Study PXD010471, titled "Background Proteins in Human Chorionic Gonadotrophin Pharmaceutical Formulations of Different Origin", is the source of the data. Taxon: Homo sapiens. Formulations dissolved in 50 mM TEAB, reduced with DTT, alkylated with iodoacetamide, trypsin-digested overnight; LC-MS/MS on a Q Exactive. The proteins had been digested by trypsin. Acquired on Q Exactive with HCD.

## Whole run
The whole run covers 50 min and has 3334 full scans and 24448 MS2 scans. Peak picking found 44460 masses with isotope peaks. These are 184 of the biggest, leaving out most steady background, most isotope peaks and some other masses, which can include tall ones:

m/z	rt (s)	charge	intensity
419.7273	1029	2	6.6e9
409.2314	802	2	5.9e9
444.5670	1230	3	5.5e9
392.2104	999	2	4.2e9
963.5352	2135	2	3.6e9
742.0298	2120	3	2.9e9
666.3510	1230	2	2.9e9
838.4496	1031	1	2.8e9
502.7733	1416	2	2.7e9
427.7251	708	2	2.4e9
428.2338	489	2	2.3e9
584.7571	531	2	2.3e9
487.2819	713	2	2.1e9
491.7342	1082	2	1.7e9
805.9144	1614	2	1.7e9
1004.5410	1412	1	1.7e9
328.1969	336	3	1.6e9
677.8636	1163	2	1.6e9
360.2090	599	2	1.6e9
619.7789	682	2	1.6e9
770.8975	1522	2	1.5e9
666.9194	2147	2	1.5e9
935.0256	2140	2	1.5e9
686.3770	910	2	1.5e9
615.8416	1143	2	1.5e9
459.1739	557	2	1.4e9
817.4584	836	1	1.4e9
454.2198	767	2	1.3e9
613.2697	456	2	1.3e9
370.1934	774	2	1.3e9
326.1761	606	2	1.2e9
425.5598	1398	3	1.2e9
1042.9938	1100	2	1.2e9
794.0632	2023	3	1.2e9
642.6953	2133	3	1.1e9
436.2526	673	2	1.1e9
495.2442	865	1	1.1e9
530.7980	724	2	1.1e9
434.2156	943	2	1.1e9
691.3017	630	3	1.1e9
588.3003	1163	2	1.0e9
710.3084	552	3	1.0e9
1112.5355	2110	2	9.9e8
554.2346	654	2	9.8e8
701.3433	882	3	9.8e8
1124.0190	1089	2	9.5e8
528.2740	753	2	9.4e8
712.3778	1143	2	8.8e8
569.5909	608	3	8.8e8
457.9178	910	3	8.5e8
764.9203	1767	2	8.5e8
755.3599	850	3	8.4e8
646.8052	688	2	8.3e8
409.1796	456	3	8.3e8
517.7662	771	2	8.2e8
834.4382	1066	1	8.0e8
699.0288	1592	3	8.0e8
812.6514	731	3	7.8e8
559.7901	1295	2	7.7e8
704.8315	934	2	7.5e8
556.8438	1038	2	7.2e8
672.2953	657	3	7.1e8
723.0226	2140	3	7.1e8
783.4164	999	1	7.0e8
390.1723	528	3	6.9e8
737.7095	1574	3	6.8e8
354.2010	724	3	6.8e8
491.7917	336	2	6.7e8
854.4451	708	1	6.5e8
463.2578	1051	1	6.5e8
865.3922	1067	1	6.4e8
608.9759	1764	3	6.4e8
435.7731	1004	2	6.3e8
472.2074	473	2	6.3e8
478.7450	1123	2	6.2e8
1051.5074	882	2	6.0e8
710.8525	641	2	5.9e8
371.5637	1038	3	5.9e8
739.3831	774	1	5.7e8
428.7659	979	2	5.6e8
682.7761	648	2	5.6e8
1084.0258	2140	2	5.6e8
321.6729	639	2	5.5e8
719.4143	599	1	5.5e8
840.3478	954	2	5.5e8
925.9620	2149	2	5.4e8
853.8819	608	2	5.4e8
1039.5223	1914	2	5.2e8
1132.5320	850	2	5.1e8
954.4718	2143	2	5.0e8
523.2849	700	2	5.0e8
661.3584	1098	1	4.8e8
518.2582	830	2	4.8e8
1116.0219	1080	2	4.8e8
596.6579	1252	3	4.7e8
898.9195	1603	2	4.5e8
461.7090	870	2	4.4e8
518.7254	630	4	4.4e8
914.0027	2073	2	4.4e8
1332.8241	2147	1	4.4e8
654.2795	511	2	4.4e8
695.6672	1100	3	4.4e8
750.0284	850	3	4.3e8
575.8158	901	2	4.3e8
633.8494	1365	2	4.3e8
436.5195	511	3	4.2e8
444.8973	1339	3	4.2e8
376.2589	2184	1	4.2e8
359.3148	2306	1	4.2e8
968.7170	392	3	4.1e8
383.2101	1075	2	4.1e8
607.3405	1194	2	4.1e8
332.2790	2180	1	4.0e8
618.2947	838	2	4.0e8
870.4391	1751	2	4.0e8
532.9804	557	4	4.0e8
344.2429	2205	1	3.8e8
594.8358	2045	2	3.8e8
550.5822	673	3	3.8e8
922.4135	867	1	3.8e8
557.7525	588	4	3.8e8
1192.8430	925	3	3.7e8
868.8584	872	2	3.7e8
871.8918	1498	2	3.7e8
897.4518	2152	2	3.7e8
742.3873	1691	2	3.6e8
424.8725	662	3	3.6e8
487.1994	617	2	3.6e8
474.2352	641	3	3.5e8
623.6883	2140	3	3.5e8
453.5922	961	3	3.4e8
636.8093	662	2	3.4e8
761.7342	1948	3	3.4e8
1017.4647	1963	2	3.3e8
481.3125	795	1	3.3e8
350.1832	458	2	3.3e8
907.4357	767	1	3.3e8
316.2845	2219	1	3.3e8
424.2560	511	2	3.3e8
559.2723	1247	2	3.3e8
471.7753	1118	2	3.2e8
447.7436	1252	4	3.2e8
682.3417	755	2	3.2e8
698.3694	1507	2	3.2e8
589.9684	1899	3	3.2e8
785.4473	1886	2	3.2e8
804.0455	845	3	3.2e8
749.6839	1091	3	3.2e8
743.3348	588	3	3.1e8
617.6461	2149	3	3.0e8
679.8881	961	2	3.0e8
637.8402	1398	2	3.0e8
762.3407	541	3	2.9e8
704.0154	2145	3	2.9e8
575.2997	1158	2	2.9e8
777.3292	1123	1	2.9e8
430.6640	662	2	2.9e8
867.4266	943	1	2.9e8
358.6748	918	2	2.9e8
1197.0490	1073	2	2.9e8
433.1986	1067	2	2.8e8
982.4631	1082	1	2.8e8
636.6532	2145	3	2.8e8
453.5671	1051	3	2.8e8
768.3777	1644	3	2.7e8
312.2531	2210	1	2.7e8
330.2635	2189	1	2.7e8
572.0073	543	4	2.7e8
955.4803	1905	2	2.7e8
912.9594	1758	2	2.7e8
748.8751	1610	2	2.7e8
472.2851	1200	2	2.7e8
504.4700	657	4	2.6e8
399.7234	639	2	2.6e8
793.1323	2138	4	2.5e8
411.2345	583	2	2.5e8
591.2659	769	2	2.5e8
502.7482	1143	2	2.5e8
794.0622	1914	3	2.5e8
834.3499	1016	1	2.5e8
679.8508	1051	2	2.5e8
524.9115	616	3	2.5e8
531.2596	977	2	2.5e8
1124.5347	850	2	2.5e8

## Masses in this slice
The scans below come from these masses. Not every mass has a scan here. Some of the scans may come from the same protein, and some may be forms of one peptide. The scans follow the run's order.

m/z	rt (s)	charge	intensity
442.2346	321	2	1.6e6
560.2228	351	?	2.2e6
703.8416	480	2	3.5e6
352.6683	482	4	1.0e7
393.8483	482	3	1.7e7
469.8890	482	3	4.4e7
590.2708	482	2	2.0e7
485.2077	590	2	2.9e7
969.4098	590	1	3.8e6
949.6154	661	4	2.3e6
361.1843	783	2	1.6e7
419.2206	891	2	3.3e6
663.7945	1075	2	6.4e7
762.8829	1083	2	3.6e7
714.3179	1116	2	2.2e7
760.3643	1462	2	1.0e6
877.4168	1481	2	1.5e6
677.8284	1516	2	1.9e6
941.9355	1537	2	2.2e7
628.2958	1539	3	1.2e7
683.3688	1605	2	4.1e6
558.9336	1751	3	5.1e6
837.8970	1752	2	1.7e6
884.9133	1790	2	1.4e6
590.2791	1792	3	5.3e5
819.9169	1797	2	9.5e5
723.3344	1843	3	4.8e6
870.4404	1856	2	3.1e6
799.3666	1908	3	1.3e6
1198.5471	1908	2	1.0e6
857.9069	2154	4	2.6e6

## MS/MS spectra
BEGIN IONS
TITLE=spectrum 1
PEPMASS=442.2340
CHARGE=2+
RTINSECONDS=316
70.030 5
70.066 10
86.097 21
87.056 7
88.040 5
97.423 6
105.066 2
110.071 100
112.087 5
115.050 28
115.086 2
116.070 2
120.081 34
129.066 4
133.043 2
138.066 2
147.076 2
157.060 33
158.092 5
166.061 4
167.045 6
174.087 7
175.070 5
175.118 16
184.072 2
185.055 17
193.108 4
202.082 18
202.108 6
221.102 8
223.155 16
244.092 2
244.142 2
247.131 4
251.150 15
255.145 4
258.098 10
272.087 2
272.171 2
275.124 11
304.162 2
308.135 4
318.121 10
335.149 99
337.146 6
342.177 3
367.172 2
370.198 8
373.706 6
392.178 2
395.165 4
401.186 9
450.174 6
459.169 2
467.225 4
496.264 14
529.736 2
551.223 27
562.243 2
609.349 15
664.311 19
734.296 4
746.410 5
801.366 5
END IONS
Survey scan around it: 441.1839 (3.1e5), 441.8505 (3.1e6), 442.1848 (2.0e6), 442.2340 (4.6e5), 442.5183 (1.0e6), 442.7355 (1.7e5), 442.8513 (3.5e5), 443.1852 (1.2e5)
Fragment ions:
- y1 +R, 175.118
- y2 +P, 272.171
- y4 +HS, 496.264
- y5 +L, 609.349
- y6 +H, 746.410
- y6^2, 373.706
- b2 +HH, 275.124
- y1-NH3, 158.092
- y2-NH3, 255.145
- y3-NH3, 342.177
- b3-H2O, 370.198
- a2, 247.131
- imm. P, 70.066
- imm. L/I, 86.097
- imm. H, 110.071
- imm. R-NH3, 112.087
Plausible peptides:
1. HHLHSPR | 0.98

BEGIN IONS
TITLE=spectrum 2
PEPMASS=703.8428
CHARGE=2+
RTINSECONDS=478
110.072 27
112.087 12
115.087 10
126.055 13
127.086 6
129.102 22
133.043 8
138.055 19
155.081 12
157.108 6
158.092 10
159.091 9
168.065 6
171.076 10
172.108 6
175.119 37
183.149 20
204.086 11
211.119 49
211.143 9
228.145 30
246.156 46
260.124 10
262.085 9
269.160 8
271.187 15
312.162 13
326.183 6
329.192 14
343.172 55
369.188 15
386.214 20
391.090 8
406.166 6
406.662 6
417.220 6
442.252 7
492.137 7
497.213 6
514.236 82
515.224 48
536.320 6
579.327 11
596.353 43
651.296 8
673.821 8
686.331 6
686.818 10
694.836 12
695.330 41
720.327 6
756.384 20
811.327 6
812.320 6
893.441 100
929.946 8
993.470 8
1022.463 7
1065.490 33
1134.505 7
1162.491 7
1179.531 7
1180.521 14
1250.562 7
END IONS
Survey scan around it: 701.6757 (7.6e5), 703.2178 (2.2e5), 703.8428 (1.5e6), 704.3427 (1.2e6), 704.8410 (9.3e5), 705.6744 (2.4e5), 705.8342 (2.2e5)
Fragment ions:
- y1 +R, 175.119
- y3 +PG, 329.192
- y4 +G, 386.214
- y6 +PL, 596.353
- y7 +C(+57.02), 756.384
- y8 +H, 893.441
- y10 +GD, 1065.490
- y11 +N, 1179.531
- b2 +AR, 228.145
- b5 +NGD, 514.236
- b6 +H, 651.296
- b7 +C(+57.02), 811.327
- b7^2, 406.166
- y1-H2O, 157.108
- y1-NH3, 158.092
- y4-NH3, 369.188
- y6-NH3, 579.327
- b2-NH3, 211.119
- b5-NH3, 497.213
- parent-H2O^2, 694.836
- parent-NH3^2, 695.330
- internal GP-CO, 127.086
- internal GP, 155.081
- internal PL-CO, 183.149
- internal PL, 211.143
- imm. H, 110.072
- imm. R-NH3, 112.087
- imm. C(cam), 133.043
Plausible peptides:
1. ARNGDHC(+57.02)PLGPGR | 0.99

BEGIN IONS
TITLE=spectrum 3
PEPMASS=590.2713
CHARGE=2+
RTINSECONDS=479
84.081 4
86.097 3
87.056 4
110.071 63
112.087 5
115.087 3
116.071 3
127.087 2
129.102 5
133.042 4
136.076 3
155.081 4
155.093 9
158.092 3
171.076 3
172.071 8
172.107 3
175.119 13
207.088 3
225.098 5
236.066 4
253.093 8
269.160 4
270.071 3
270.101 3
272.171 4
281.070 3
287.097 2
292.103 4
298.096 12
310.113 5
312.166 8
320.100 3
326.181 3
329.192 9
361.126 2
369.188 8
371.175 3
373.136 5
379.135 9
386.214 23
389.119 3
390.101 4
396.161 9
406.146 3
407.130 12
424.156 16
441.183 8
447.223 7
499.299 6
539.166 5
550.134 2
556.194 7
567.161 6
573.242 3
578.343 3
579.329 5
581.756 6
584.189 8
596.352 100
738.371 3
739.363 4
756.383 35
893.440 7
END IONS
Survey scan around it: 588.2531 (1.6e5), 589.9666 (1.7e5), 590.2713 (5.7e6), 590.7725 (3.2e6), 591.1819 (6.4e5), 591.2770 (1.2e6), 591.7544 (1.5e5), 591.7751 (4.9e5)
Relative to scan 2, the neutral mass is about 227.14 Da lighter. Recurring here: scan 2's y1, y3, y4, y6, y7 and y8. Moved by the same mass: that scan's b5 to 287.097 (b3 here), b6 to 424.156 (b4 here), b7 to 584.189 (b5 here).
Fragment ions:
- y1 +R, 175.119
- y3 +PG, 329.192
- y4 +G, 386.214
- y5 +L, 499.299
- y6 +P, 596.352
- y7 +C(+57.02), 756.383
- y8 +H, 893.440
- y8^2, 447.223
- b2 +NG, 172.071
- b3 +D, 287.097
- b4 +H, 424.156
- b5 +C(+57.02), 584.189
- y1-NH3, 158.092
- y3-NH3, 312.166
- y4-NH3, 369.188
- y6-NH3, 579.329
- b3-NH3, 270.071
- b4-H2O, 406.146
- b4-NH3, 407.130
- b5-NH3, 567.161
- a1, 87.056
- a4, 396.161
- a5, 556.194
- parent-NH3^2, 581.756
- internal GP-CO, 127.087
- internal GP, 155.081
- internal DH-CO, 225.098
- internal DH, 253.093
- internal HC(+57.02)-CO, 270.101
- internal HC(+57.02), 298.096
- internal GDH, 310.113
- internal C(+57.02)PL, 371.175
- imm. L/I, 86.097
- imm. H, 110.071
- imm. R-NH3, 112.087
- imm. C(cam), 133.042
Plausible peptides:
1. NGDHC(+57.02)PLGPGR | 0.99

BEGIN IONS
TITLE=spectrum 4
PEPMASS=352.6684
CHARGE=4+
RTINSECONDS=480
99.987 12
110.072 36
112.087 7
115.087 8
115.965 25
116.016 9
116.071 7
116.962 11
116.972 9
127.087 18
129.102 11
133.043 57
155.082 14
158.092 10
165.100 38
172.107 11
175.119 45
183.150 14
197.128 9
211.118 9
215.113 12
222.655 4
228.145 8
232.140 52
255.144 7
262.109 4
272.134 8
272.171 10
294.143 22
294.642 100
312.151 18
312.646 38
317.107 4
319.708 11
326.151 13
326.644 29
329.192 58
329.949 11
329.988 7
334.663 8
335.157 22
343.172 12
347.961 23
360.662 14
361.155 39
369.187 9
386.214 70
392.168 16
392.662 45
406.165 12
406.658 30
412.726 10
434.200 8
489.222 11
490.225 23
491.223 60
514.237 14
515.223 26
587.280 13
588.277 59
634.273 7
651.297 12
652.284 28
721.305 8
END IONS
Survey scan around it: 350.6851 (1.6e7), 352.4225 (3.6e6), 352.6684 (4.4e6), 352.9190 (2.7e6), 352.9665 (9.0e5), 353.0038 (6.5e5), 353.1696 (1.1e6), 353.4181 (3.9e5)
Compared with scan 2, this peptide measures about 0.97 Da heavier. Shared peaks include scan 2's b2, y1, y3 and y4. Shifted by that mass, divided by the ion's charge: that scan's b6 to 652.284, b7^2 to 406.658.
Fragment ions:
- y1 +R, 175.119
- y2 +G, 232.140
- y3 +P, 329.192
- y3^2, 165.100
- y4 +G, 386.214
- b2 +AR, 228.145
- b3 +N(+0.98), 343.172
- b5 +GD, 515.223
- b6 +H, 652.284
- b6^2, 326.644
- b7^2 +C(+57.02), 406.658
- y1-NH3, 158.092
- y2-NH3, 215.113
- y4-NH3, 369.187
- b2-NH3, 211.118
- b6-H2O, 634.273
- imm. H, 110.072
- imm. R-NH3, 112.087
- imm. C(cam), 133.043
Plausible peptides:
1. ARN(+0.98)GDHC(+57.02)PLGPGR | 0.95

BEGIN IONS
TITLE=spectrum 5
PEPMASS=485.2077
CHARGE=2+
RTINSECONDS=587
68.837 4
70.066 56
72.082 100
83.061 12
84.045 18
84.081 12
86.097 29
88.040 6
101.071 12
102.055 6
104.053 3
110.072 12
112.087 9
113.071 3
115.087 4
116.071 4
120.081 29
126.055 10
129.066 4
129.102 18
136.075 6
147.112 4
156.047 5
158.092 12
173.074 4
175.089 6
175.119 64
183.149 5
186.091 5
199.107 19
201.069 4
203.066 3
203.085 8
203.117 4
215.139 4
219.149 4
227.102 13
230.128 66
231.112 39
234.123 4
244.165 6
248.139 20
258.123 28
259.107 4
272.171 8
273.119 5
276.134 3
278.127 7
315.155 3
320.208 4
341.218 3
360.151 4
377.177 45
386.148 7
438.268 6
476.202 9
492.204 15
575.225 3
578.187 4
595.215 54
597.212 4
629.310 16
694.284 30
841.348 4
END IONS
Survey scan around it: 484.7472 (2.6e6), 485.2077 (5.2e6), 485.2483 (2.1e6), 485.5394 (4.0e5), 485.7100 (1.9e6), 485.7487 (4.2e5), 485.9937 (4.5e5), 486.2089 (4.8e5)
Fragment ions:
- y1 +R, 175.119
- y3 +SD, 377.177
- y4 +D, 492.204
- y5 +C, 595.215
- y6 +V, 694.284
- y7 +F, 841.348
- b2 +QF, 276.134
- y1-NH3, 158.092
- y2-NH3, 273.119
- y3-NH3, 360.151
- y5-NH3, 578.187
- b2-H2O, 258.123
- b2-NH3, 259.107
- b5-H2O, 575.225
- a1, 101.071
- a2, 248.139
- parent-H2O^2, 476.202
- internal VC-CO, 175.089
- internal DS, 203.066
- internal VC, 203.085
- imm. V, 72.082
- imm. Q-NH3, 84.045
- imm. D, 88.040
- imm. R-NH3, 112.087
- imm. F, 120.081
Plausible peptides:
1. QFVCDSDR | 0.99

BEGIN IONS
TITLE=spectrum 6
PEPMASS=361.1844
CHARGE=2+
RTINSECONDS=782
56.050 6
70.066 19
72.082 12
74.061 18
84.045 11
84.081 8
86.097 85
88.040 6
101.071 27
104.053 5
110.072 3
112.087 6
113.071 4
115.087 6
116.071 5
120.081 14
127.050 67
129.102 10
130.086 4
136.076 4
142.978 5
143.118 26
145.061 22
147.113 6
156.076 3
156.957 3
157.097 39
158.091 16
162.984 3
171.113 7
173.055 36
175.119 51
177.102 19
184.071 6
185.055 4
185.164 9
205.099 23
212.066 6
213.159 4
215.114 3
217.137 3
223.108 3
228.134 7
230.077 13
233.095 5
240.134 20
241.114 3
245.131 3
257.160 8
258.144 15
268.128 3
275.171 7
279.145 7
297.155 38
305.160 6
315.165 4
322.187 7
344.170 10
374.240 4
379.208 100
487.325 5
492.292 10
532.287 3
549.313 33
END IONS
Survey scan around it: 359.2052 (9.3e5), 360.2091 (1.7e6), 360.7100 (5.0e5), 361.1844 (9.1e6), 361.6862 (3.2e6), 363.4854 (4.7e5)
Fragment ions:
- y1 +R, 175.119
- y2 +F, 322.187
- y3 +G, 379.208
- y4 +L, 492.292
- y5 +G, 549.313
- b2 +GD, 173.055
- b3 +G, 230.077
- y1-NH3, 158.091
- y2-NH3, 305.160
- y5-NH3, 532.287
- b3-H2O, 212.066
- a2, 145.061
- internal GL-CO, 143.118
- internal GL, 171.113
- internal GLG, 228.134
- imm. L/I, 86.097
- imm. D, 88.040
- imm. R-NH3, 112.087
- imm. F, 120.081
Plausible peptides:
1. GDGLGFR | 0.95

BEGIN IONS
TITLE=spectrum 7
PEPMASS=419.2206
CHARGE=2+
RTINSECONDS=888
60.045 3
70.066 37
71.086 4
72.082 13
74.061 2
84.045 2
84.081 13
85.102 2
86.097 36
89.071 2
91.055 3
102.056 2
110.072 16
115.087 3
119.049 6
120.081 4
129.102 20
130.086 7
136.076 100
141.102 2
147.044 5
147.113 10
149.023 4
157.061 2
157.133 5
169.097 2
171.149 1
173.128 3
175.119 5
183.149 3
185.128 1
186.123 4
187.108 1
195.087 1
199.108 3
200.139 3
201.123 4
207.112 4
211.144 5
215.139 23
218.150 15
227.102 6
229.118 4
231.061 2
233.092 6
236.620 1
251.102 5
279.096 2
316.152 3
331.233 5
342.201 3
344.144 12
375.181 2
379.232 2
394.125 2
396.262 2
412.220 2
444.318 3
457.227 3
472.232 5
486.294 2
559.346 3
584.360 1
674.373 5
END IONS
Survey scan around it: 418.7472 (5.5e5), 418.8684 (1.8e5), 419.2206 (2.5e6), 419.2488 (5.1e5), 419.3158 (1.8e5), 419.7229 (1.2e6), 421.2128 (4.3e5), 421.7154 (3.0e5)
Fragment ions:
- y1 +K, 147.113
- y2 +A, 218.150
- y3 +L, 331.233
- y4 +L, 444.318
- y5 +D, 559.346
- y6 +D, 674.373
- b2 +YD, 279.096
- b3 +D, 394.125
- y1-H2O, 129.102
- y1-NH3, 130.086
- y2-H2O, 200.139
- y2-NH3, 201.123
- a2, 251.102
- internal LA-CO, 157.133
- internal LA, 185.128
- internal DL, 229.118
- internal DD, 231.061
- internal DLL, 342.201
- internal DDL, 344.144
- internal DDLL, 457.227
- imm. K-NH3, 84.081
- imm. L/I, 86.097
- imm. Y, 136.076
Plausible peptides:
1. YDDLLAK | 0.99

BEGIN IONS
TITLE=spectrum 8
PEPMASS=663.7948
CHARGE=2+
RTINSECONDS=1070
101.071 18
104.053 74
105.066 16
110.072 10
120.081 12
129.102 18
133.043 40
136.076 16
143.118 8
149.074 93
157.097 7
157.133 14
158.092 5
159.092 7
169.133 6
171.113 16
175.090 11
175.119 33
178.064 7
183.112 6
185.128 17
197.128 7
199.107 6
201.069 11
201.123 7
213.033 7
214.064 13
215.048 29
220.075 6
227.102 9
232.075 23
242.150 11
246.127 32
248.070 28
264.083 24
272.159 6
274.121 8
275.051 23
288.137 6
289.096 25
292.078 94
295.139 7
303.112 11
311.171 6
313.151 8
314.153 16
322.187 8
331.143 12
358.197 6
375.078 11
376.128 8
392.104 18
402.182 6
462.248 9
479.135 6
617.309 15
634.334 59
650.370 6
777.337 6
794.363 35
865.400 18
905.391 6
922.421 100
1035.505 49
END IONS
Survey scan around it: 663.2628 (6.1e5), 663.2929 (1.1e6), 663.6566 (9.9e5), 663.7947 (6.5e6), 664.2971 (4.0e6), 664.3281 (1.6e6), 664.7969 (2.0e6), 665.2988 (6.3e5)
Fragment ions:
- y1 +R, 175.119
- y2 +F, 322.187
- y5 +PSQ, 634.334
- y6 +C(+57.02), 794.363
- y7 +A, 865.400
- y8 +G, 922.421
- y9 +I, 1035.505
- b2 +MC(+57.02), 292.078
- y1-NH3, 158.092
- y5-NH3, 617.309
- y6-NH3, 777.337
- y8-NH3, 905.391
- a2, 264.083
- internal IG-CO, 143.118
- internal IG, 171.113
- internal AC(+57.02), 232.075
- internal IGA, 242.150
- internal C(+57.02)I-CO, 246.127
- internal C(+57.02)I, 274.121
- internal GAC(+57.02), 289.096
- internal PSQ-H2O, 295.139
- internal PSQ, 313.151
- internal C(+57.02)IG, 331.143
- internal C(+57.02)IGA, 402.182
- imm. Q, 101.071
- imm. M, 104.053
- imm. F, 120.081
- imm. C(cam), 133.043
Plausible peptides:
1. MC(+57.02)IGAC(+57.02)PSQFR | 0.99

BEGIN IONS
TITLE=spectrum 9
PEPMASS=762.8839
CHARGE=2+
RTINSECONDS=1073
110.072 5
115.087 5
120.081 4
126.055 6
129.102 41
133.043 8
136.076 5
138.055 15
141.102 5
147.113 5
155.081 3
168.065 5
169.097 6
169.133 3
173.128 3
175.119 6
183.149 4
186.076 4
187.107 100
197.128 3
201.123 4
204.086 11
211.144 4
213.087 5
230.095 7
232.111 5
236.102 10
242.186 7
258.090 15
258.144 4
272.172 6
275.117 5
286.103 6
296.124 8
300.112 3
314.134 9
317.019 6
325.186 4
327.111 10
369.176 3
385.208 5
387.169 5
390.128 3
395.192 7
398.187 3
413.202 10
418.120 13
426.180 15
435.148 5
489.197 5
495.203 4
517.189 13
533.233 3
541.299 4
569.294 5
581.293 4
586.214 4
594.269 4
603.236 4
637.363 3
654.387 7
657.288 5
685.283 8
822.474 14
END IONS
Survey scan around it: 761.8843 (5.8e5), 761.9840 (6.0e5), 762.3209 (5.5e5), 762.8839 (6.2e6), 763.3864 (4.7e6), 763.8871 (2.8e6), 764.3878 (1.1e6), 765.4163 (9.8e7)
Fragment ions:
- y2 +PA, 187.107
- b2 +LK, 242.186
- b6, 654.387
- b8 +PA, 822.474
- y2-H2O, 169.097
- b6-NH3, 637.363
- internal PDT-H2O, 296.124
- internal PDT, 314.134
- internal PDTV, 413.202
- internal PC(+57.02)C(+57.02), 418.120
- internal PAPC(+57.02), 426.180
- internal PC(+57.02)C(+57.02)V, 517.189
- internal PDTVPA, 581.293
- internal PAPC(+57.02)C(+57.02), 586.214
- internal PAPC(+57.02)C(+57.02)V, 685.283
- imm. C(cam), 133.043
Plausible peptides:
1. LKPDTVPAPC(+57.02)C(+57.02)VPA | 0.60

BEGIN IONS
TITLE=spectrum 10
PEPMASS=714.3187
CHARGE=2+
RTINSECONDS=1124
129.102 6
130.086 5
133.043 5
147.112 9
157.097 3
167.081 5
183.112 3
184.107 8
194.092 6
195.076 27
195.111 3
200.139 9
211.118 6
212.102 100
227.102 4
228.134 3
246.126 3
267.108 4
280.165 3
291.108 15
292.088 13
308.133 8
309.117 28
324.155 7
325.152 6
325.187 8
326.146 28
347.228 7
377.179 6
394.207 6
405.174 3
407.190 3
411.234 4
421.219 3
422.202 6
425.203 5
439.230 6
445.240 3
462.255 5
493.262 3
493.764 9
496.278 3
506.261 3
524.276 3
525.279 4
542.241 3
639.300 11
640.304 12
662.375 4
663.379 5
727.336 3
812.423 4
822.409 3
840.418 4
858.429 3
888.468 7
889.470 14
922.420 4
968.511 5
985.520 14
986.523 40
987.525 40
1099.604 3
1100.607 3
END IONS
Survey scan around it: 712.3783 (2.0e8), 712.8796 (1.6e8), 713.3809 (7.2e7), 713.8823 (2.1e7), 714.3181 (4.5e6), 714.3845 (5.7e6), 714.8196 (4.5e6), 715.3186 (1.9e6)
Fragment ions:
- y8, 922.420
- imm. C(cam), 133.043
Plausible peptides:
1. TMC(+57.02)IGAC(+57.02)PSQFR | 0.50

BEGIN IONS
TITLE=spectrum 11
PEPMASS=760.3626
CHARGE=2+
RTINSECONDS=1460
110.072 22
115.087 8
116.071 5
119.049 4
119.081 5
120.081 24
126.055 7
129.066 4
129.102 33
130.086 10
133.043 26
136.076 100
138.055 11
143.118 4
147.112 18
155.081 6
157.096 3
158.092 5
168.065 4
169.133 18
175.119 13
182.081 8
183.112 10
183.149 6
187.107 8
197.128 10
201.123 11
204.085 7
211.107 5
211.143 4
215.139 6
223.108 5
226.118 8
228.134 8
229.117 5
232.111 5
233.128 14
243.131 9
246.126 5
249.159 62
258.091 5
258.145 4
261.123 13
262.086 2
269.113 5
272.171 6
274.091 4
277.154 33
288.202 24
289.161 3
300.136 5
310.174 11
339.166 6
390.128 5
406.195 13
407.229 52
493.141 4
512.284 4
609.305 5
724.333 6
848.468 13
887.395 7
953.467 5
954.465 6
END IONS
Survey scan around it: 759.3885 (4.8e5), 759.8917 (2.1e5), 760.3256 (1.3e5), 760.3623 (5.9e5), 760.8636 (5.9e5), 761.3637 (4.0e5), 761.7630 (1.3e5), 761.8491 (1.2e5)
Fragment ions:
- y1 +K, 147.112
- y2 +Y, 310.174
- y3 +P, 407.229
- y5 +CV, 609.305
- y6 +D, 724.333
- y7 +Y, 887.395
- b2 +YL, 277.154
- b3 +E, 406.195
- y1-H2O, 129.102
- y1-NH3, 130.086
- a2, 249.159
- internal VP-CO, 169.133
- internal VP, 197.128
- internal EV-CO, 201.123
- internal EV-H2O, 211.107
- internal VQ, 228.134
- internal EV, 229.117
- internal PY-CO, 233.128
- internal PY, 261.123
- internal CVP, 300.136
- imm. Y, 136.076
Plausible peptides:
1. YLEVQYDCVPYK | 0.99

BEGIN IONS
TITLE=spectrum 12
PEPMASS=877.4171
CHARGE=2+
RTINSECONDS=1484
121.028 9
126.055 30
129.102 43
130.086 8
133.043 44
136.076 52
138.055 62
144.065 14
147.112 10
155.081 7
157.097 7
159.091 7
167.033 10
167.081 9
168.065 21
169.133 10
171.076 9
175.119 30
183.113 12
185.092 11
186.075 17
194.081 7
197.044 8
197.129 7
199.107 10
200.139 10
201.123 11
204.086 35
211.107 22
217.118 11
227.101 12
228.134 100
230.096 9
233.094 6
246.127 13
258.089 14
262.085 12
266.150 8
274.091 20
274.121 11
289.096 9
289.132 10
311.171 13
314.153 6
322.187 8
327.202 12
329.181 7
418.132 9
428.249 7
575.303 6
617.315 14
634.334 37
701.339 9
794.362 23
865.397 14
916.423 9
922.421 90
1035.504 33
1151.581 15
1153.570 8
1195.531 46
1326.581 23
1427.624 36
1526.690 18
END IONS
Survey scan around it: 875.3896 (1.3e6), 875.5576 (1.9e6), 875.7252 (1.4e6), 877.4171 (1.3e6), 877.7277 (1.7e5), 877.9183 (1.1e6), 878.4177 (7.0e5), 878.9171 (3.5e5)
Compared with scan 8, this peptide measures about 427.24 Da heavier. The peaks in common include that scan's y1, y2, y5, y6, y7, y8 and y9.
Fragment ions:
- y1 +R, 175.119
- y2 +F, 322.187
- y5 +PSQ, 634.334
- y6 +C(+57.02), 794.362
- y7 +A, 865.397
- y8 +G, 922.421
- y9 +I, 1035.504
- y10 +C(+57.02), 1195.531
- y11 +M, 1326.581
- y12 +T, 1427.624
- y13 +V, 1526.690
- b2 +VQ, 228.134
- b3 +V, 327.202
- b4 +T, 428.249
- b2-NH3, 211.107
- a2, 200.139
- internal PS-CO, 157.097
- internal PS-H2O, 167.081
- internal VT-H2O, 183.113
- internal PS, 185.092
- internal VT, 201.123
- internal C(+57.02)P-CO, 230.096
- internal TM, 233.094
- internal C(+57.02)I-CO, 246.127
- internal C(+57.02)P, 258.089
- internal C(+57.02)I, 274.121
- internal GAC(+57.02), 289.096
- internal QVT-H2O, 311.171
- internal QVT, 329.181
- imm. C(cam), 133.043
Plausible peptides:
1. VQVTMC(+57.02)IGAC(+57.02)PSQFR | 0.99

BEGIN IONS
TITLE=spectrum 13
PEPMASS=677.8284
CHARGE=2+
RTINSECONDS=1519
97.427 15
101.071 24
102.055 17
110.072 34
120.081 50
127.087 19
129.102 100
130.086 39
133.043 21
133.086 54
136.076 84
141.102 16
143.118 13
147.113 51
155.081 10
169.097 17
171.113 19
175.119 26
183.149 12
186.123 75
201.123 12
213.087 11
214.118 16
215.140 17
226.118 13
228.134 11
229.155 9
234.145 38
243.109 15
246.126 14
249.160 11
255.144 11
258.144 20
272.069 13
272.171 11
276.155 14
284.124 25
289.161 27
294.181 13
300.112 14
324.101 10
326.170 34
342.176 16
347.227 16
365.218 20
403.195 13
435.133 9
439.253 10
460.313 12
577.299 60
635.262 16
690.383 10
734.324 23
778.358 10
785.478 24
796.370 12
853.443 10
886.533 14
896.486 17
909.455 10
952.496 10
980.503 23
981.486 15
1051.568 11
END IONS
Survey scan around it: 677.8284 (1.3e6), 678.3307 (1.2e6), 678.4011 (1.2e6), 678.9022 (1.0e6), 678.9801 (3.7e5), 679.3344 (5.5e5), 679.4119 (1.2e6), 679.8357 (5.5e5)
Fragment ions:
- y1 +K, 147.113
- y2 +F, 294.181
- y3 +A, 365.218
- y5 +PD, 577.299
- y6 +L, 690.383
- y7 +Y, 853.443
- b2 +NV, 214.118
- b3 +Q, 342.176
- b6 +C(+57.02)YL, 778.358
- y1-H2O, 129.102
- y1-NH3, 130.086
- a2, 186.123
- internal PDA, 284.124
- internal LPD, 326.170
- imm. Q, 101.071
- imm. F, 120.081
- imm. C(cam), 133.043
- imm. Y, 136.076
Plausible peptides:
1. NVQC(+57.02)YLPDAFK | 0.99

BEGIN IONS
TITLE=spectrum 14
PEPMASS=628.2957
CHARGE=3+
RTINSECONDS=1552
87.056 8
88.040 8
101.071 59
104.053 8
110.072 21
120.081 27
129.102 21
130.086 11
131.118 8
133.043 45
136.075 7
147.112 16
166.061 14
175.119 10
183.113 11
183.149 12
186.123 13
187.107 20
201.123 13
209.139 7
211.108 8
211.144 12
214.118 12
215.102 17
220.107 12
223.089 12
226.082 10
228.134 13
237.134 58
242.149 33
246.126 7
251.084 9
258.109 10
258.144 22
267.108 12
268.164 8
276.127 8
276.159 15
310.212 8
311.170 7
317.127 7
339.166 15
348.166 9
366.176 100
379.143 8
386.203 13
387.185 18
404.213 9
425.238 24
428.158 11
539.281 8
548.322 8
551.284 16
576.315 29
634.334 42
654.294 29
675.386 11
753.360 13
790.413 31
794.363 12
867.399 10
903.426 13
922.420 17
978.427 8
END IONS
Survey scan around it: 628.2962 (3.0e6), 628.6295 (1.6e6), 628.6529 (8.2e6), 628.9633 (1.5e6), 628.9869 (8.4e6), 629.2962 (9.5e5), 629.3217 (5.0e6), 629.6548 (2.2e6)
Relative to scan 12, the neutral mass is about 129.05 Da heavier. The peaks in common include scan 12's y1, y5, y6 and y8.
Fragment ions:
- y1 +R, 175.119
- y5, 634.334
- y6 +C(+57.02), 794.363
- y8 +GA, 922.420
- b2-H2O, 211.108
- b3-H2O, 339.166
- b5-H2O, 539.281
- a2, 201.123
- imm. Q, 101.071
- imm. M, 104.053
- imm. F, 120.081
- imm. C(cam), 133.043
Plausible peptides:
1. EVQVTMC(+57.02)IGAC(+57.02)PSQFR | 0.90

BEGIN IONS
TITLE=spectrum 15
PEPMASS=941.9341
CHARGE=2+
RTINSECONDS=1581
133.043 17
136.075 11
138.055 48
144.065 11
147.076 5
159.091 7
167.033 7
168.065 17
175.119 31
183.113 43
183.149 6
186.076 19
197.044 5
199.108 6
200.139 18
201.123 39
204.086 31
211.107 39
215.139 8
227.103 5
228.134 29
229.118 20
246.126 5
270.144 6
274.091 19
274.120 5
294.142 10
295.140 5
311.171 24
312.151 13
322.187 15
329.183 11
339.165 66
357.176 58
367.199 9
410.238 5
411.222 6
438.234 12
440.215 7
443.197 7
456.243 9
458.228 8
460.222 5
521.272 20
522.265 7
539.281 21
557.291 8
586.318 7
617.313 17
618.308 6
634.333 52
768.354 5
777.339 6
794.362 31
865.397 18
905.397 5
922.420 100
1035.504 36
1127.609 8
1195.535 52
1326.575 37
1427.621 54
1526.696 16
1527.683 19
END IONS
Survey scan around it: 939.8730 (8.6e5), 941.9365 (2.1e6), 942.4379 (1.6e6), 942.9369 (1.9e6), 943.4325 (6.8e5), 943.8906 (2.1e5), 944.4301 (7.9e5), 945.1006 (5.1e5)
Same neutral mass as scan 14, at another charge and at about the same time. The peaks in common include scan 14's y1, y5, y6 and y8.
Fragment ions:
- y1 +R, 175.119
- y2 +F, 322.187
- y5 +PSQ, 634.333
- y6 +C(+57.02), 794.362
- y7 +A, 865.397
- y8 +G, 922.420
- y9 +I, 1035.504
- y10 +C(+57.02), 1195.535
- y11 +M, 1326.575
- y12 +T, 1427.621
- y13 +V, 1526.696
- b2 +EV, 229.118
- b3 +Q, 357.176
- b4 +V, 456.243
- b5 +T, 557.291
- y6-NH3, 777.339
- y8-NH3, 905.397
- b2-H2O, 211.107
- b3-H2O, 339.165
- b4-H2O, 438.234
- b5-H2O, 539.281
- a2, 201.123
- a3, 329.183
- internal VQ-CO, 200.139
- internal VQ, 228.134
- internal C(+57.02)I-CO, 246.126
- internal C(+57.02)I, 274.120
- internal QVTM, 460.222
- imm. C(cam), 133.043
Plausible peptides:
1. EVQVTMC(+57.02)IGAC(+57.02)PSQFR | 0.99

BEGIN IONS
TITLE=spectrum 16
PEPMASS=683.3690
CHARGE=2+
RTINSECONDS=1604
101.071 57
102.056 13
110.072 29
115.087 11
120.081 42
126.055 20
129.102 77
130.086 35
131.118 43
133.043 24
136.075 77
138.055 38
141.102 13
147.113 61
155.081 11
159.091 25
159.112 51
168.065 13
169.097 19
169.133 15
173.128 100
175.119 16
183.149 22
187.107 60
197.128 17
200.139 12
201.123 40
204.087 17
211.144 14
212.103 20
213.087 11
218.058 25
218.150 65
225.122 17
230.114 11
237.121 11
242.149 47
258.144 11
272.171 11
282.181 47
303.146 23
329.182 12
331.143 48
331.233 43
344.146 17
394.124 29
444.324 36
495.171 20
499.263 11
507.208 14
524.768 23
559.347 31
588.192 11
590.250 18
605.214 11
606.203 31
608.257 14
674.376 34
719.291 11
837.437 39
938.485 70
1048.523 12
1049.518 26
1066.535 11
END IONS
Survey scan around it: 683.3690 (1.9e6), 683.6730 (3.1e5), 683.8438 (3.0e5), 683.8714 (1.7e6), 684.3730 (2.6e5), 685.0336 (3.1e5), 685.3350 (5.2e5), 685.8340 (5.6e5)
Compared with scan 7, this peptide measures about 528.30 Da heavier. Recurring here: scan 7's y1, y2, y3, y4, y5 and y6.
Fragment ions:
- y1 +K, 147.113
- y2 +A, 218.150
- y3 +L, 331.233
- y4 +L, 444.324
- y5 +D, 559.347
- y6 +D, 674.376
- y7 +Y, 837.437
- y8 +T, 938.485
- y9 +Q, 1066.535
- b2 +VS, 187.107
- y1-H2O, 129.102
- y1-NH3, 130.086
- y2-H2O, 200.139
- y2-NH3, 201.123
- y9-H2O, 1048.523
- y9-NH3, 1049.518
- y9-H2O^2, 524.768
- b2-H2O, 169.097
- b3-H2O, 282.181
- a2, 159.112
- internal QT-H2O, 212.103
- internal QT, 230.114
- internal LQ, 242.149
- internal SLQ, 329.182
- internal DDL, 344.146
- internal YDD, 394.124
- internal TYDD, 495.171
- internal YDDL, 507.208
- imm. Q, 101.071
- imm. Y, 136.075
Plausible peptides:
1. VSLQTYDDLLAK | 0.99

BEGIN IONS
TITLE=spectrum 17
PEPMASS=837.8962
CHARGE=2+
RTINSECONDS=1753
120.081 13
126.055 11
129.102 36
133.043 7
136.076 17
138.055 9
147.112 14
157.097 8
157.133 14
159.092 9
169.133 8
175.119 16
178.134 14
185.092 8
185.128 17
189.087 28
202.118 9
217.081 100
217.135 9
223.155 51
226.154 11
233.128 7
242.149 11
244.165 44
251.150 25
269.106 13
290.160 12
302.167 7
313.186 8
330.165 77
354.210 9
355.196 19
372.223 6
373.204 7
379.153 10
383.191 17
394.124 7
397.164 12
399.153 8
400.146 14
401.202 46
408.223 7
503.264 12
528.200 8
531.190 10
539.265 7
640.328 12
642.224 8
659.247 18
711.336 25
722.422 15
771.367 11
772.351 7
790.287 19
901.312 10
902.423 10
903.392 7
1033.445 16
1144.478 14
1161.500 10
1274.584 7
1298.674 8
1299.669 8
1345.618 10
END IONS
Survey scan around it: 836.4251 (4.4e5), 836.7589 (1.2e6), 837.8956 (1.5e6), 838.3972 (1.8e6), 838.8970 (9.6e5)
Fragment ions:
- y1 +K, 147.112
- y2 +P, 244.165
- y3 +Q, 372.223
- y4 +M, 503.264
- y5 +H, 640.328
- y6 +M, 771.367
- y8 +MM, 1033.445
- y9 +Q, 1161.500
- y10 +I, 1274.584
- y11 +A, 1345.618
- b2 +SE, 217.081
- b3 +I, 330.165
- b4 +A, 401.202
- y1-H2O, 129.102
- y2-H2O, 226.154
- y3-H2O, 354.210
- y3-NH3, 355.196
- y9-NH3, 1144.478
- b4-H2O, 383.191
- a2, 189.087
- a3, 302.167
- a4, 373.204
- internal IA-CO, 157.133
- internal IA, 185.128
- internal IQ, 242.149
- internal MH, 269.106
- internal AIQ, 313.186
- internal HMQ, 397.164
- internal MMH, 400.146
- internal MHMQ, 528.200
- internal MMMH, 531.190
Plausible peptides:
1. SEIAIQMMMHMQPK | 0.99

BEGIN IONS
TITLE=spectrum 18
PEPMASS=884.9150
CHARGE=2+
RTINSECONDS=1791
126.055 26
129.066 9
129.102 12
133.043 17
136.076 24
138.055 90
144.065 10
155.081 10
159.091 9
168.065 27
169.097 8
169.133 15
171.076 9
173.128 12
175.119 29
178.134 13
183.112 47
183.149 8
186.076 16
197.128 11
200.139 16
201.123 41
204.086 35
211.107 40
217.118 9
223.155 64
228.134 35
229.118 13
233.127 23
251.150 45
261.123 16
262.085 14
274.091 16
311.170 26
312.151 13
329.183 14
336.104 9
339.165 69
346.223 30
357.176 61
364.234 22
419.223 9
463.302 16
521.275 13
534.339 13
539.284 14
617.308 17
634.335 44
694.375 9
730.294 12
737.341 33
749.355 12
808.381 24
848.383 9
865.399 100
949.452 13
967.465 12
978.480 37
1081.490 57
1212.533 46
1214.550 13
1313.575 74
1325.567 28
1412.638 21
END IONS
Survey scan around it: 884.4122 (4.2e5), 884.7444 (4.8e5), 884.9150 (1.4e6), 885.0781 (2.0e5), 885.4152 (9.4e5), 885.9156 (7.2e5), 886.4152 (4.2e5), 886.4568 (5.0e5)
Compared with scan 15, the neutral mass is about 114.04 Da lighter. The peaks in common include scan 15's b2, b3, y1 and y5. Shifted by that mass: scan 15's y8 to 808.381 (y7 here), y10 to 1081.490, y11 to 1212.533, y12 to 1313.575, y13 to 1412.638.
Fragment ions:
- y1 +R, 175.119
- y5, 634.335
- y6 +C, 737.341
- y7 +A, 808.381
- y8 +G, 865.399
- y9 +I, 978.480
- y10 +C, 1081.490
- y11 +M, 1212.533
- y12 +T, 1313.575
- y13 +V, 1412.638
- b2 +EV, 229.118
- b3 +Q, 357.176
- y5-NH3, 617.308
- b2-H2O, 211.107
- b3-H2O, 339.165
- b5-H2O, 539.284
- b12-H2O, 1214.550
- a2, 201.123
- a3, 329.183
- internal GA, 129.066
- internal VQ-CO, 200.139
- internal VQ, 228.134
- internal TMC, 336.104
Plausible peptides:
1. EVQVTMCIGACPSQFR | 0.99

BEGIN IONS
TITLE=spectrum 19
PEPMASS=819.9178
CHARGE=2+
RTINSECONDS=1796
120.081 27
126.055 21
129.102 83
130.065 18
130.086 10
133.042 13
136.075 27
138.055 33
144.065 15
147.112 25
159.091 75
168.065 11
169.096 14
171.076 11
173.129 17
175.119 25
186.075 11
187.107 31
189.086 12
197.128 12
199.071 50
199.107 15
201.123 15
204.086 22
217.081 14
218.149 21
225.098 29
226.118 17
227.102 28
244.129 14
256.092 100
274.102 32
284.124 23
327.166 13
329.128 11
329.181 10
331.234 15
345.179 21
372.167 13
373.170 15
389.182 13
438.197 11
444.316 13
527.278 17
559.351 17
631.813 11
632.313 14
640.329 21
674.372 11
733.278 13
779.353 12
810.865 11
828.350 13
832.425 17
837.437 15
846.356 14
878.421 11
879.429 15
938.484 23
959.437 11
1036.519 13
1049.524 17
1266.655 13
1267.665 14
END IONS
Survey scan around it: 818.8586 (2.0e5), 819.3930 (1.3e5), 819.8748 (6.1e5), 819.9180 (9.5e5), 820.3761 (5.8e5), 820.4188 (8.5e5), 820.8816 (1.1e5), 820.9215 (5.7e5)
Against scan 16, this peptide measures about 273.10 Da heavier. Recurring here: that scan's y1, y2, y3, y4, y5, y6, y7 and y8.
Fragment ions:
- y1 +K, 147.112
- y2 +A, 218.149
- y3 +L, 331.234
- y4 +L, 444.316
- y5 +D, 559.351
- y6 +D, 674.372
- y7 +Y, 837.437
- y8 +T, 938.484
- y11 +SLQ, 1266.655
- b2 +DT, 217.081
- b3 +G, 274.102
- b4 +V, 373.170
- y1-H2O, 129.102
- y1-NH3, 130.086
- y2-NH3, 201.123
- y9-NH3, 1049.524
- b2-H2O, 199.071
- b3-H2O, 256.092
- a2, 189.086
- a4, 345.179
- internal GVS-H2O, 226.118
- internal GVS, 244.129
- internal SLQ, 329.181
- imm. Y, 136.075
- y11+i, 1267.665
Plausible peptides:
1. DTGVSLQTYDDLLAK | 0.99

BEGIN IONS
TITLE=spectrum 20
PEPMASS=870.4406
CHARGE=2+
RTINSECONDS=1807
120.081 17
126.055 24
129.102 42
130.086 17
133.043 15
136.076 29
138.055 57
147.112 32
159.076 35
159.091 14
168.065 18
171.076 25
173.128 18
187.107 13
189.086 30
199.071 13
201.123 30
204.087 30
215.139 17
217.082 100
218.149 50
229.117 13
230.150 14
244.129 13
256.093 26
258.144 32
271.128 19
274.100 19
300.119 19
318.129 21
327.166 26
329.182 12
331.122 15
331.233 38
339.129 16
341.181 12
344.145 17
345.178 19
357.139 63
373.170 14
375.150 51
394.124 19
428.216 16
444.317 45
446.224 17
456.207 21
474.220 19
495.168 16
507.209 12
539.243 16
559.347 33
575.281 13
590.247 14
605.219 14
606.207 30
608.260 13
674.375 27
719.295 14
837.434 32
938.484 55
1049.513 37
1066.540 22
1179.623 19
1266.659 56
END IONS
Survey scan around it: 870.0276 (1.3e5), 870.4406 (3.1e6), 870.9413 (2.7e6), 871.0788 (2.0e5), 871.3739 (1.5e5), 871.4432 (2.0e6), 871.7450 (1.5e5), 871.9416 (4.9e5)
Compared with scan 19, this peptide measures about 101.05 Da heavier. Recurring here: scan 19's y2, y3, y4, y5, y6, y7, y8 and y11. Moved by the same mass: scan 19's b2 to 318.129 (b3 here), b3 to 375.150 (b4 here), b4 to 474.220 (b5 here).
Fragment ions:
- y1 +K, 147.112
- y2 +A, 218.149
- y3 +L, 331.233
- y4 +L, 444.317
- y5 +D, 559.347
- y6 +D, 674.375
- y7 +Y, 837.434
- y8 +T, 938.484
- y9 +Q, 1066.540
- y10 +L, 1179.623
- y11 +S, 1266.659
- b2 +TD, 217.082
- b3 +T, 318.129
- b4 +G, 375.150
- b5 +V, 474.220
- y1-H2O, 129.102
- y1-NH3, 130.086
- y2-NH3, 201.123
- y9-NH3, 1049.513
- b2-H2O, 199.071
- b3-H2O, 300.119
- b4-H2O, 357.139
- b5-H2O, 456.207
- a2, 189.086
- a5, 446.224
- internal TG, 159.076
- internal VS, 187.107
- internal DL, 229.117
- internal GVS, 244.129
- internal DTG-H2O, 256.093
- internal TGV, 258.144
- internal DTG, 274.100
- internal SLQ, 329.182
- internal DDL, 344.145
- internal TGVS, 345.178
- internal DTGV, 373.170
- internal YDD, 394.124
- internal TYDD, 495.168
- internal YDDL, 507.209
- imm. Y, 136.076
Plausible peptides:
1. TDTGVSLQTYDDLLAK | 0.99

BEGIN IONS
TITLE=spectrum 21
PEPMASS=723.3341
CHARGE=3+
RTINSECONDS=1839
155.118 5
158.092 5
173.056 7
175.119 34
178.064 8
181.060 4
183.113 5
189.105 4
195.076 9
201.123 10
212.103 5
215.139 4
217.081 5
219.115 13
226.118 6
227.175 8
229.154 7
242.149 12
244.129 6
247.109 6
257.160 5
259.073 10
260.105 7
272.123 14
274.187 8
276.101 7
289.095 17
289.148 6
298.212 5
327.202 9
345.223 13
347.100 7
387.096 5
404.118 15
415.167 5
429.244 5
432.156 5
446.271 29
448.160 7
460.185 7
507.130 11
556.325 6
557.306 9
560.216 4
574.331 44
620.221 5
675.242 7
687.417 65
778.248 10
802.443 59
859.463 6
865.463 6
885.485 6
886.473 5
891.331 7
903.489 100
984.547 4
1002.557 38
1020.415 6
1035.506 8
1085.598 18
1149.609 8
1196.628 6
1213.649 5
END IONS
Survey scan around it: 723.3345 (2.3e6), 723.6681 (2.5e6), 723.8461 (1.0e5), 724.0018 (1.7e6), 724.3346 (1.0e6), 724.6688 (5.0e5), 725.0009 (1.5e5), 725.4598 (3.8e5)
Fragment ions:
- y1 +R, 175.119
- y2 +V, 274.187
- y3 +A, 345.223
- y4 +T, 446.271
- y5 +Q, 574.331
- y6 +I, 687.417
- y7 +D, 802.443
- y8 +T, 903.489
- y9 +V, 1002.557
- b6, 778.248
- b7 +I, 891.331
- y1-NH3, 158.092
- y2-NH3, 257.160
- y4-NH3, 429.244
- y5-H2O, 556.325
- y5-NH3, 557.306
- y8-H2O, 885.485
- y9-H2O, 984.547
- y10-CH4SO, 1085.598
- y11-CH4SO, 1213.649
- internal VT-H2O, 183.113
- internal VT, 201.123
- internal TD, 217.081
- internal M(+15.99)V-CO, 219.115
- internal IQ, 242.149
- internal M(+15.99)V, 247.109
- internal VC(+57.02), 260.105
- internal QM(+15.99), 276.101
- internal C(+57.02)Q, 289.095
Plausible peptides:
1. DVC(+57.02)QDC(+57.02)IQM(+15.99)VTDIQTAVR | 0.99

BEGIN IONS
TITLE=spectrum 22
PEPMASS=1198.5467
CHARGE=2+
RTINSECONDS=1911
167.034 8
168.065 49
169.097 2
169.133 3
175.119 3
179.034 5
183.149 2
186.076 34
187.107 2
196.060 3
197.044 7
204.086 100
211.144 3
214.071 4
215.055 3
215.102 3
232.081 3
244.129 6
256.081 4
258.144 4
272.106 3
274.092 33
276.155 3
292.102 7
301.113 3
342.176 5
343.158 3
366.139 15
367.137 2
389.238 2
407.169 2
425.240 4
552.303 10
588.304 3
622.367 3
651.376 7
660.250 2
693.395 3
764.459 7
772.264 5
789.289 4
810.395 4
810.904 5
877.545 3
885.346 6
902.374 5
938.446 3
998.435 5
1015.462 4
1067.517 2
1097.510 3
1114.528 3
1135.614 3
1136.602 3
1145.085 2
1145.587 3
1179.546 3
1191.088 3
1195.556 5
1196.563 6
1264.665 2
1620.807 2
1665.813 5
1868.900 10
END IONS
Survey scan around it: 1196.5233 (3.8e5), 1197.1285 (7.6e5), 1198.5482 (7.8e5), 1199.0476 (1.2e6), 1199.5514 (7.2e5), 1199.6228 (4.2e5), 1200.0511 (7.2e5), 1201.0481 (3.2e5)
Fragment ions:
- y2 +EK, 276.155
- y3 +L, 389.238
- y4 +Y, 552.303
- y5 +V, 651.376
- y6 +L, 764.459
- y7 +I, 877.545
- y9 +EE, 1135.614
- y10 +E, 1264.665
- b3 +DNA, 301.113
- b6 +TEE, 660.250
- b7 +E, 789.289
- b8 +I, 902.374
- b9 +L, 1015.462
- b10 +V, 1114.528
- y2-H2O, 258.144
- b7-NH3, 772.264
- b8-NH3, 885.346
- b9-NH3, 998.435
- b10-NH3, 1097.510
- HexNAc-2H2O, 168.065
- HexNAc-H2O, 186.076
- HexNAc, 204.086
- HexHexNAc, 366.139
- Y0, 1665.813
- Y1, 1868.900
Plausible peptides:
1. DNATEEEILVYLEK, glycosylated (about 730 Da of glycan, composition uncertain) | 0.90

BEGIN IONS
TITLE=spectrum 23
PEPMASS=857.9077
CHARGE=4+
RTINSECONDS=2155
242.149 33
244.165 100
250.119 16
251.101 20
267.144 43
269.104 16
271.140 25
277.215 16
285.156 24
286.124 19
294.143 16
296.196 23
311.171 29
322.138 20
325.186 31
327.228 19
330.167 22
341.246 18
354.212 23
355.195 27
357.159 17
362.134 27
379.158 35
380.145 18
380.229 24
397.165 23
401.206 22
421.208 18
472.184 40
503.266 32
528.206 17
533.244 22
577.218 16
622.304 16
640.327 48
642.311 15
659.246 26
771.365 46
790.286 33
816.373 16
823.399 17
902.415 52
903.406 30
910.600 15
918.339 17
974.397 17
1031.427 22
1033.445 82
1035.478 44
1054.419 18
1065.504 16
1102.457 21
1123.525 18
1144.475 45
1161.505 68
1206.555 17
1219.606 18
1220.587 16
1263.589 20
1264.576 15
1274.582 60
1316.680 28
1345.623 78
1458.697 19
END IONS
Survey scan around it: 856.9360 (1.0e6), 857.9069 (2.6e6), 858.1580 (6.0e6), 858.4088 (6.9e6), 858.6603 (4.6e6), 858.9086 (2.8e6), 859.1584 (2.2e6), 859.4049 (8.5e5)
Compared with scan 17, the neutral mass is about 1753.82 Da heavier. Shared peaks include scan 17's y2, y4, y5, y6, y8, y9, y10 and y11.
Fragment ions:
- y2 +PK, 244.165
- y4 +MQ, 503.266
- y5 +H, 640.327
- y6 +M, 771.365
- y7 +M, 902.415
- y8 +M, 1033.445
- y9 +Q, 1161.505
- y10 +I, 1274.582
- y11 +A, 1345.623
- y12 +I, 1458.697
- y26^3, 1035.478
- b4, 325.186
- b12, 1263.589
- y3-H2O, 354.212
- y3-NH3, 355.195
- y9-NH3, 1144.475
- internal IQ, 242.149
- internal YS, 251.101
- internal MH, 269.104
- internal PGM, 286.124
- internal SEI, 330.167
- internal MQP, 357.159
- internal YSE-H2O, 362.134
- internal SQY, 379.158
- internal YSE, 380.145
- internal HMQ, 397.165
- internal SEIA, 401.206
- internal PGMAD, 472.184
- internal MHMQ, 528.206
Plausible peptides:
1. LGPGMADICKNYISQYSEIAIQMMMHMQPK | 0.90

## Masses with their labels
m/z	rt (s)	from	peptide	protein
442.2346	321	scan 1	HHLHSPR	HRC
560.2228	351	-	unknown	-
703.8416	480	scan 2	ARNGDHC(+57.02)PLGPGR	GDF15
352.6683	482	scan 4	ARN(+0.98)GDHC(+57.02)PLGPGR	GDF15
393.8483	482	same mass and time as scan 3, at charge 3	NGDHC(+57.02)PLGPGR	GDF15
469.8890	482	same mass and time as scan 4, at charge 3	ARN(+0.98)GDHC(+57.02)PLGPGR	GDF15
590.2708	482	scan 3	NGDHC(+57.02)PLGPGR	GDF15
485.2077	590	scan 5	QFVCDSDR	LDLR
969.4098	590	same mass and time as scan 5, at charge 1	QFVCDSDR	LDLR
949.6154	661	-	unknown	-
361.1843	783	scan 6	GDGLGFR	HRC
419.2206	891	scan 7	YDDLLAK	GDF15
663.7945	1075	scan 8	MC(+57.02)IGAC(+57.02)PSQFR	GDF15
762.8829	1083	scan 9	LKPDTVPAPC(+57.02)C(+57.02)VPA (uncertain)	GDF15, if the peptide is right
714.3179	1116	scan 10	TMC(+57.02)IGAC(+57.02)PSQFR (uncertain)	GDF15, if the peptide is right
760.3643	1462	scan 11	YLEVQYDCVPYK	ADGRL1
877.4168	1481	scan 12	VQVTMC(+57.02)IGAC(+57.02)PSQFR	GDF15
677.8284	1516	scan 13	NVQC(+57.02)YLPDAFK	ADGRL1
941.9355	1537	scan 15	EVQVTMC(+57.02)IGAC(+57.02)PSQFR	GDF15
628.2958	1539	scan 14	EVQVTMC(+57.02)IGAC(+57.02)PSQFR	GDF15
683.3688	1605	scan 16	VSLQTYDDLLAK	GDF15
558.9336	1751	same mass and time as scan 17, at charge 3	SEIAIQMMMHMQPK	PSAP
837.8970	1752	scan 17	SEIAIQMMMHMQPK	PSAP
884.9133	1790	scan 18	EVQVTMCIGACPSQFR	GDF15
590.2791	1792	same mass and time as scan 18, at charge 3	EVQVTMCIGACPSQFR	GDF15
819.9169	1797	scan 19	DTGVSLQTYDDLLAK	GDF15
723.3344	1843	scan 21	DVC(+57.02)QDC(+57.02)IQM(+15.99)VTDIQTAVR	PSAP
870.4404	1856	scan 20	TDTGVSLQTYDDLLAK	GDF15
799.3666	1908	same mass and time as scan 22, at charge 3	DNATEEEILVYLEK, glycosylated (about 730 Da of glycan, composition uncertain)	PSAP
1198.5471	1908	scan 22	DNATEEEILVYLEK plus an N-glycan near 730 Da; its composition is open	PSAP
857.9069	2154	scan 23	LGPGMADICKNYISQYSEIAIQMMMHMQPK	PSAP

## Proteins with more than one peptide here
- Scans 1 and 6: 2 peptides of Sarcoplasmic reticulum histidine-rich calcium-binding protein (HRC, P23327). These scans cover residues 32-38 and 59-65 of its 699 residues.
- Scans 2, 3, 4, 7, 8, 12, 14, 15, 16, 18, 19 and 20: 9 peptides of Growth/differentiation factor 15 (GDF15, Q99988). These scans cover residues 197-209, 234-249 and 288-303 of its 308 residues. Scans 9 and 10 may belong here too.
- Scans 11 and 13: 2 peptides of Adhesion G protein-coupled receptor L1 (ADGRL1, O94910). These scans cover residues 80-90 and 121-132 of its 1474 residues.
- Scans 17, 21, 22 and 23: 4 peptides of Prosaposin (PSAP, P07602). These scans cover residues 79-92, 196-213 and 233-262 of its 524 residues.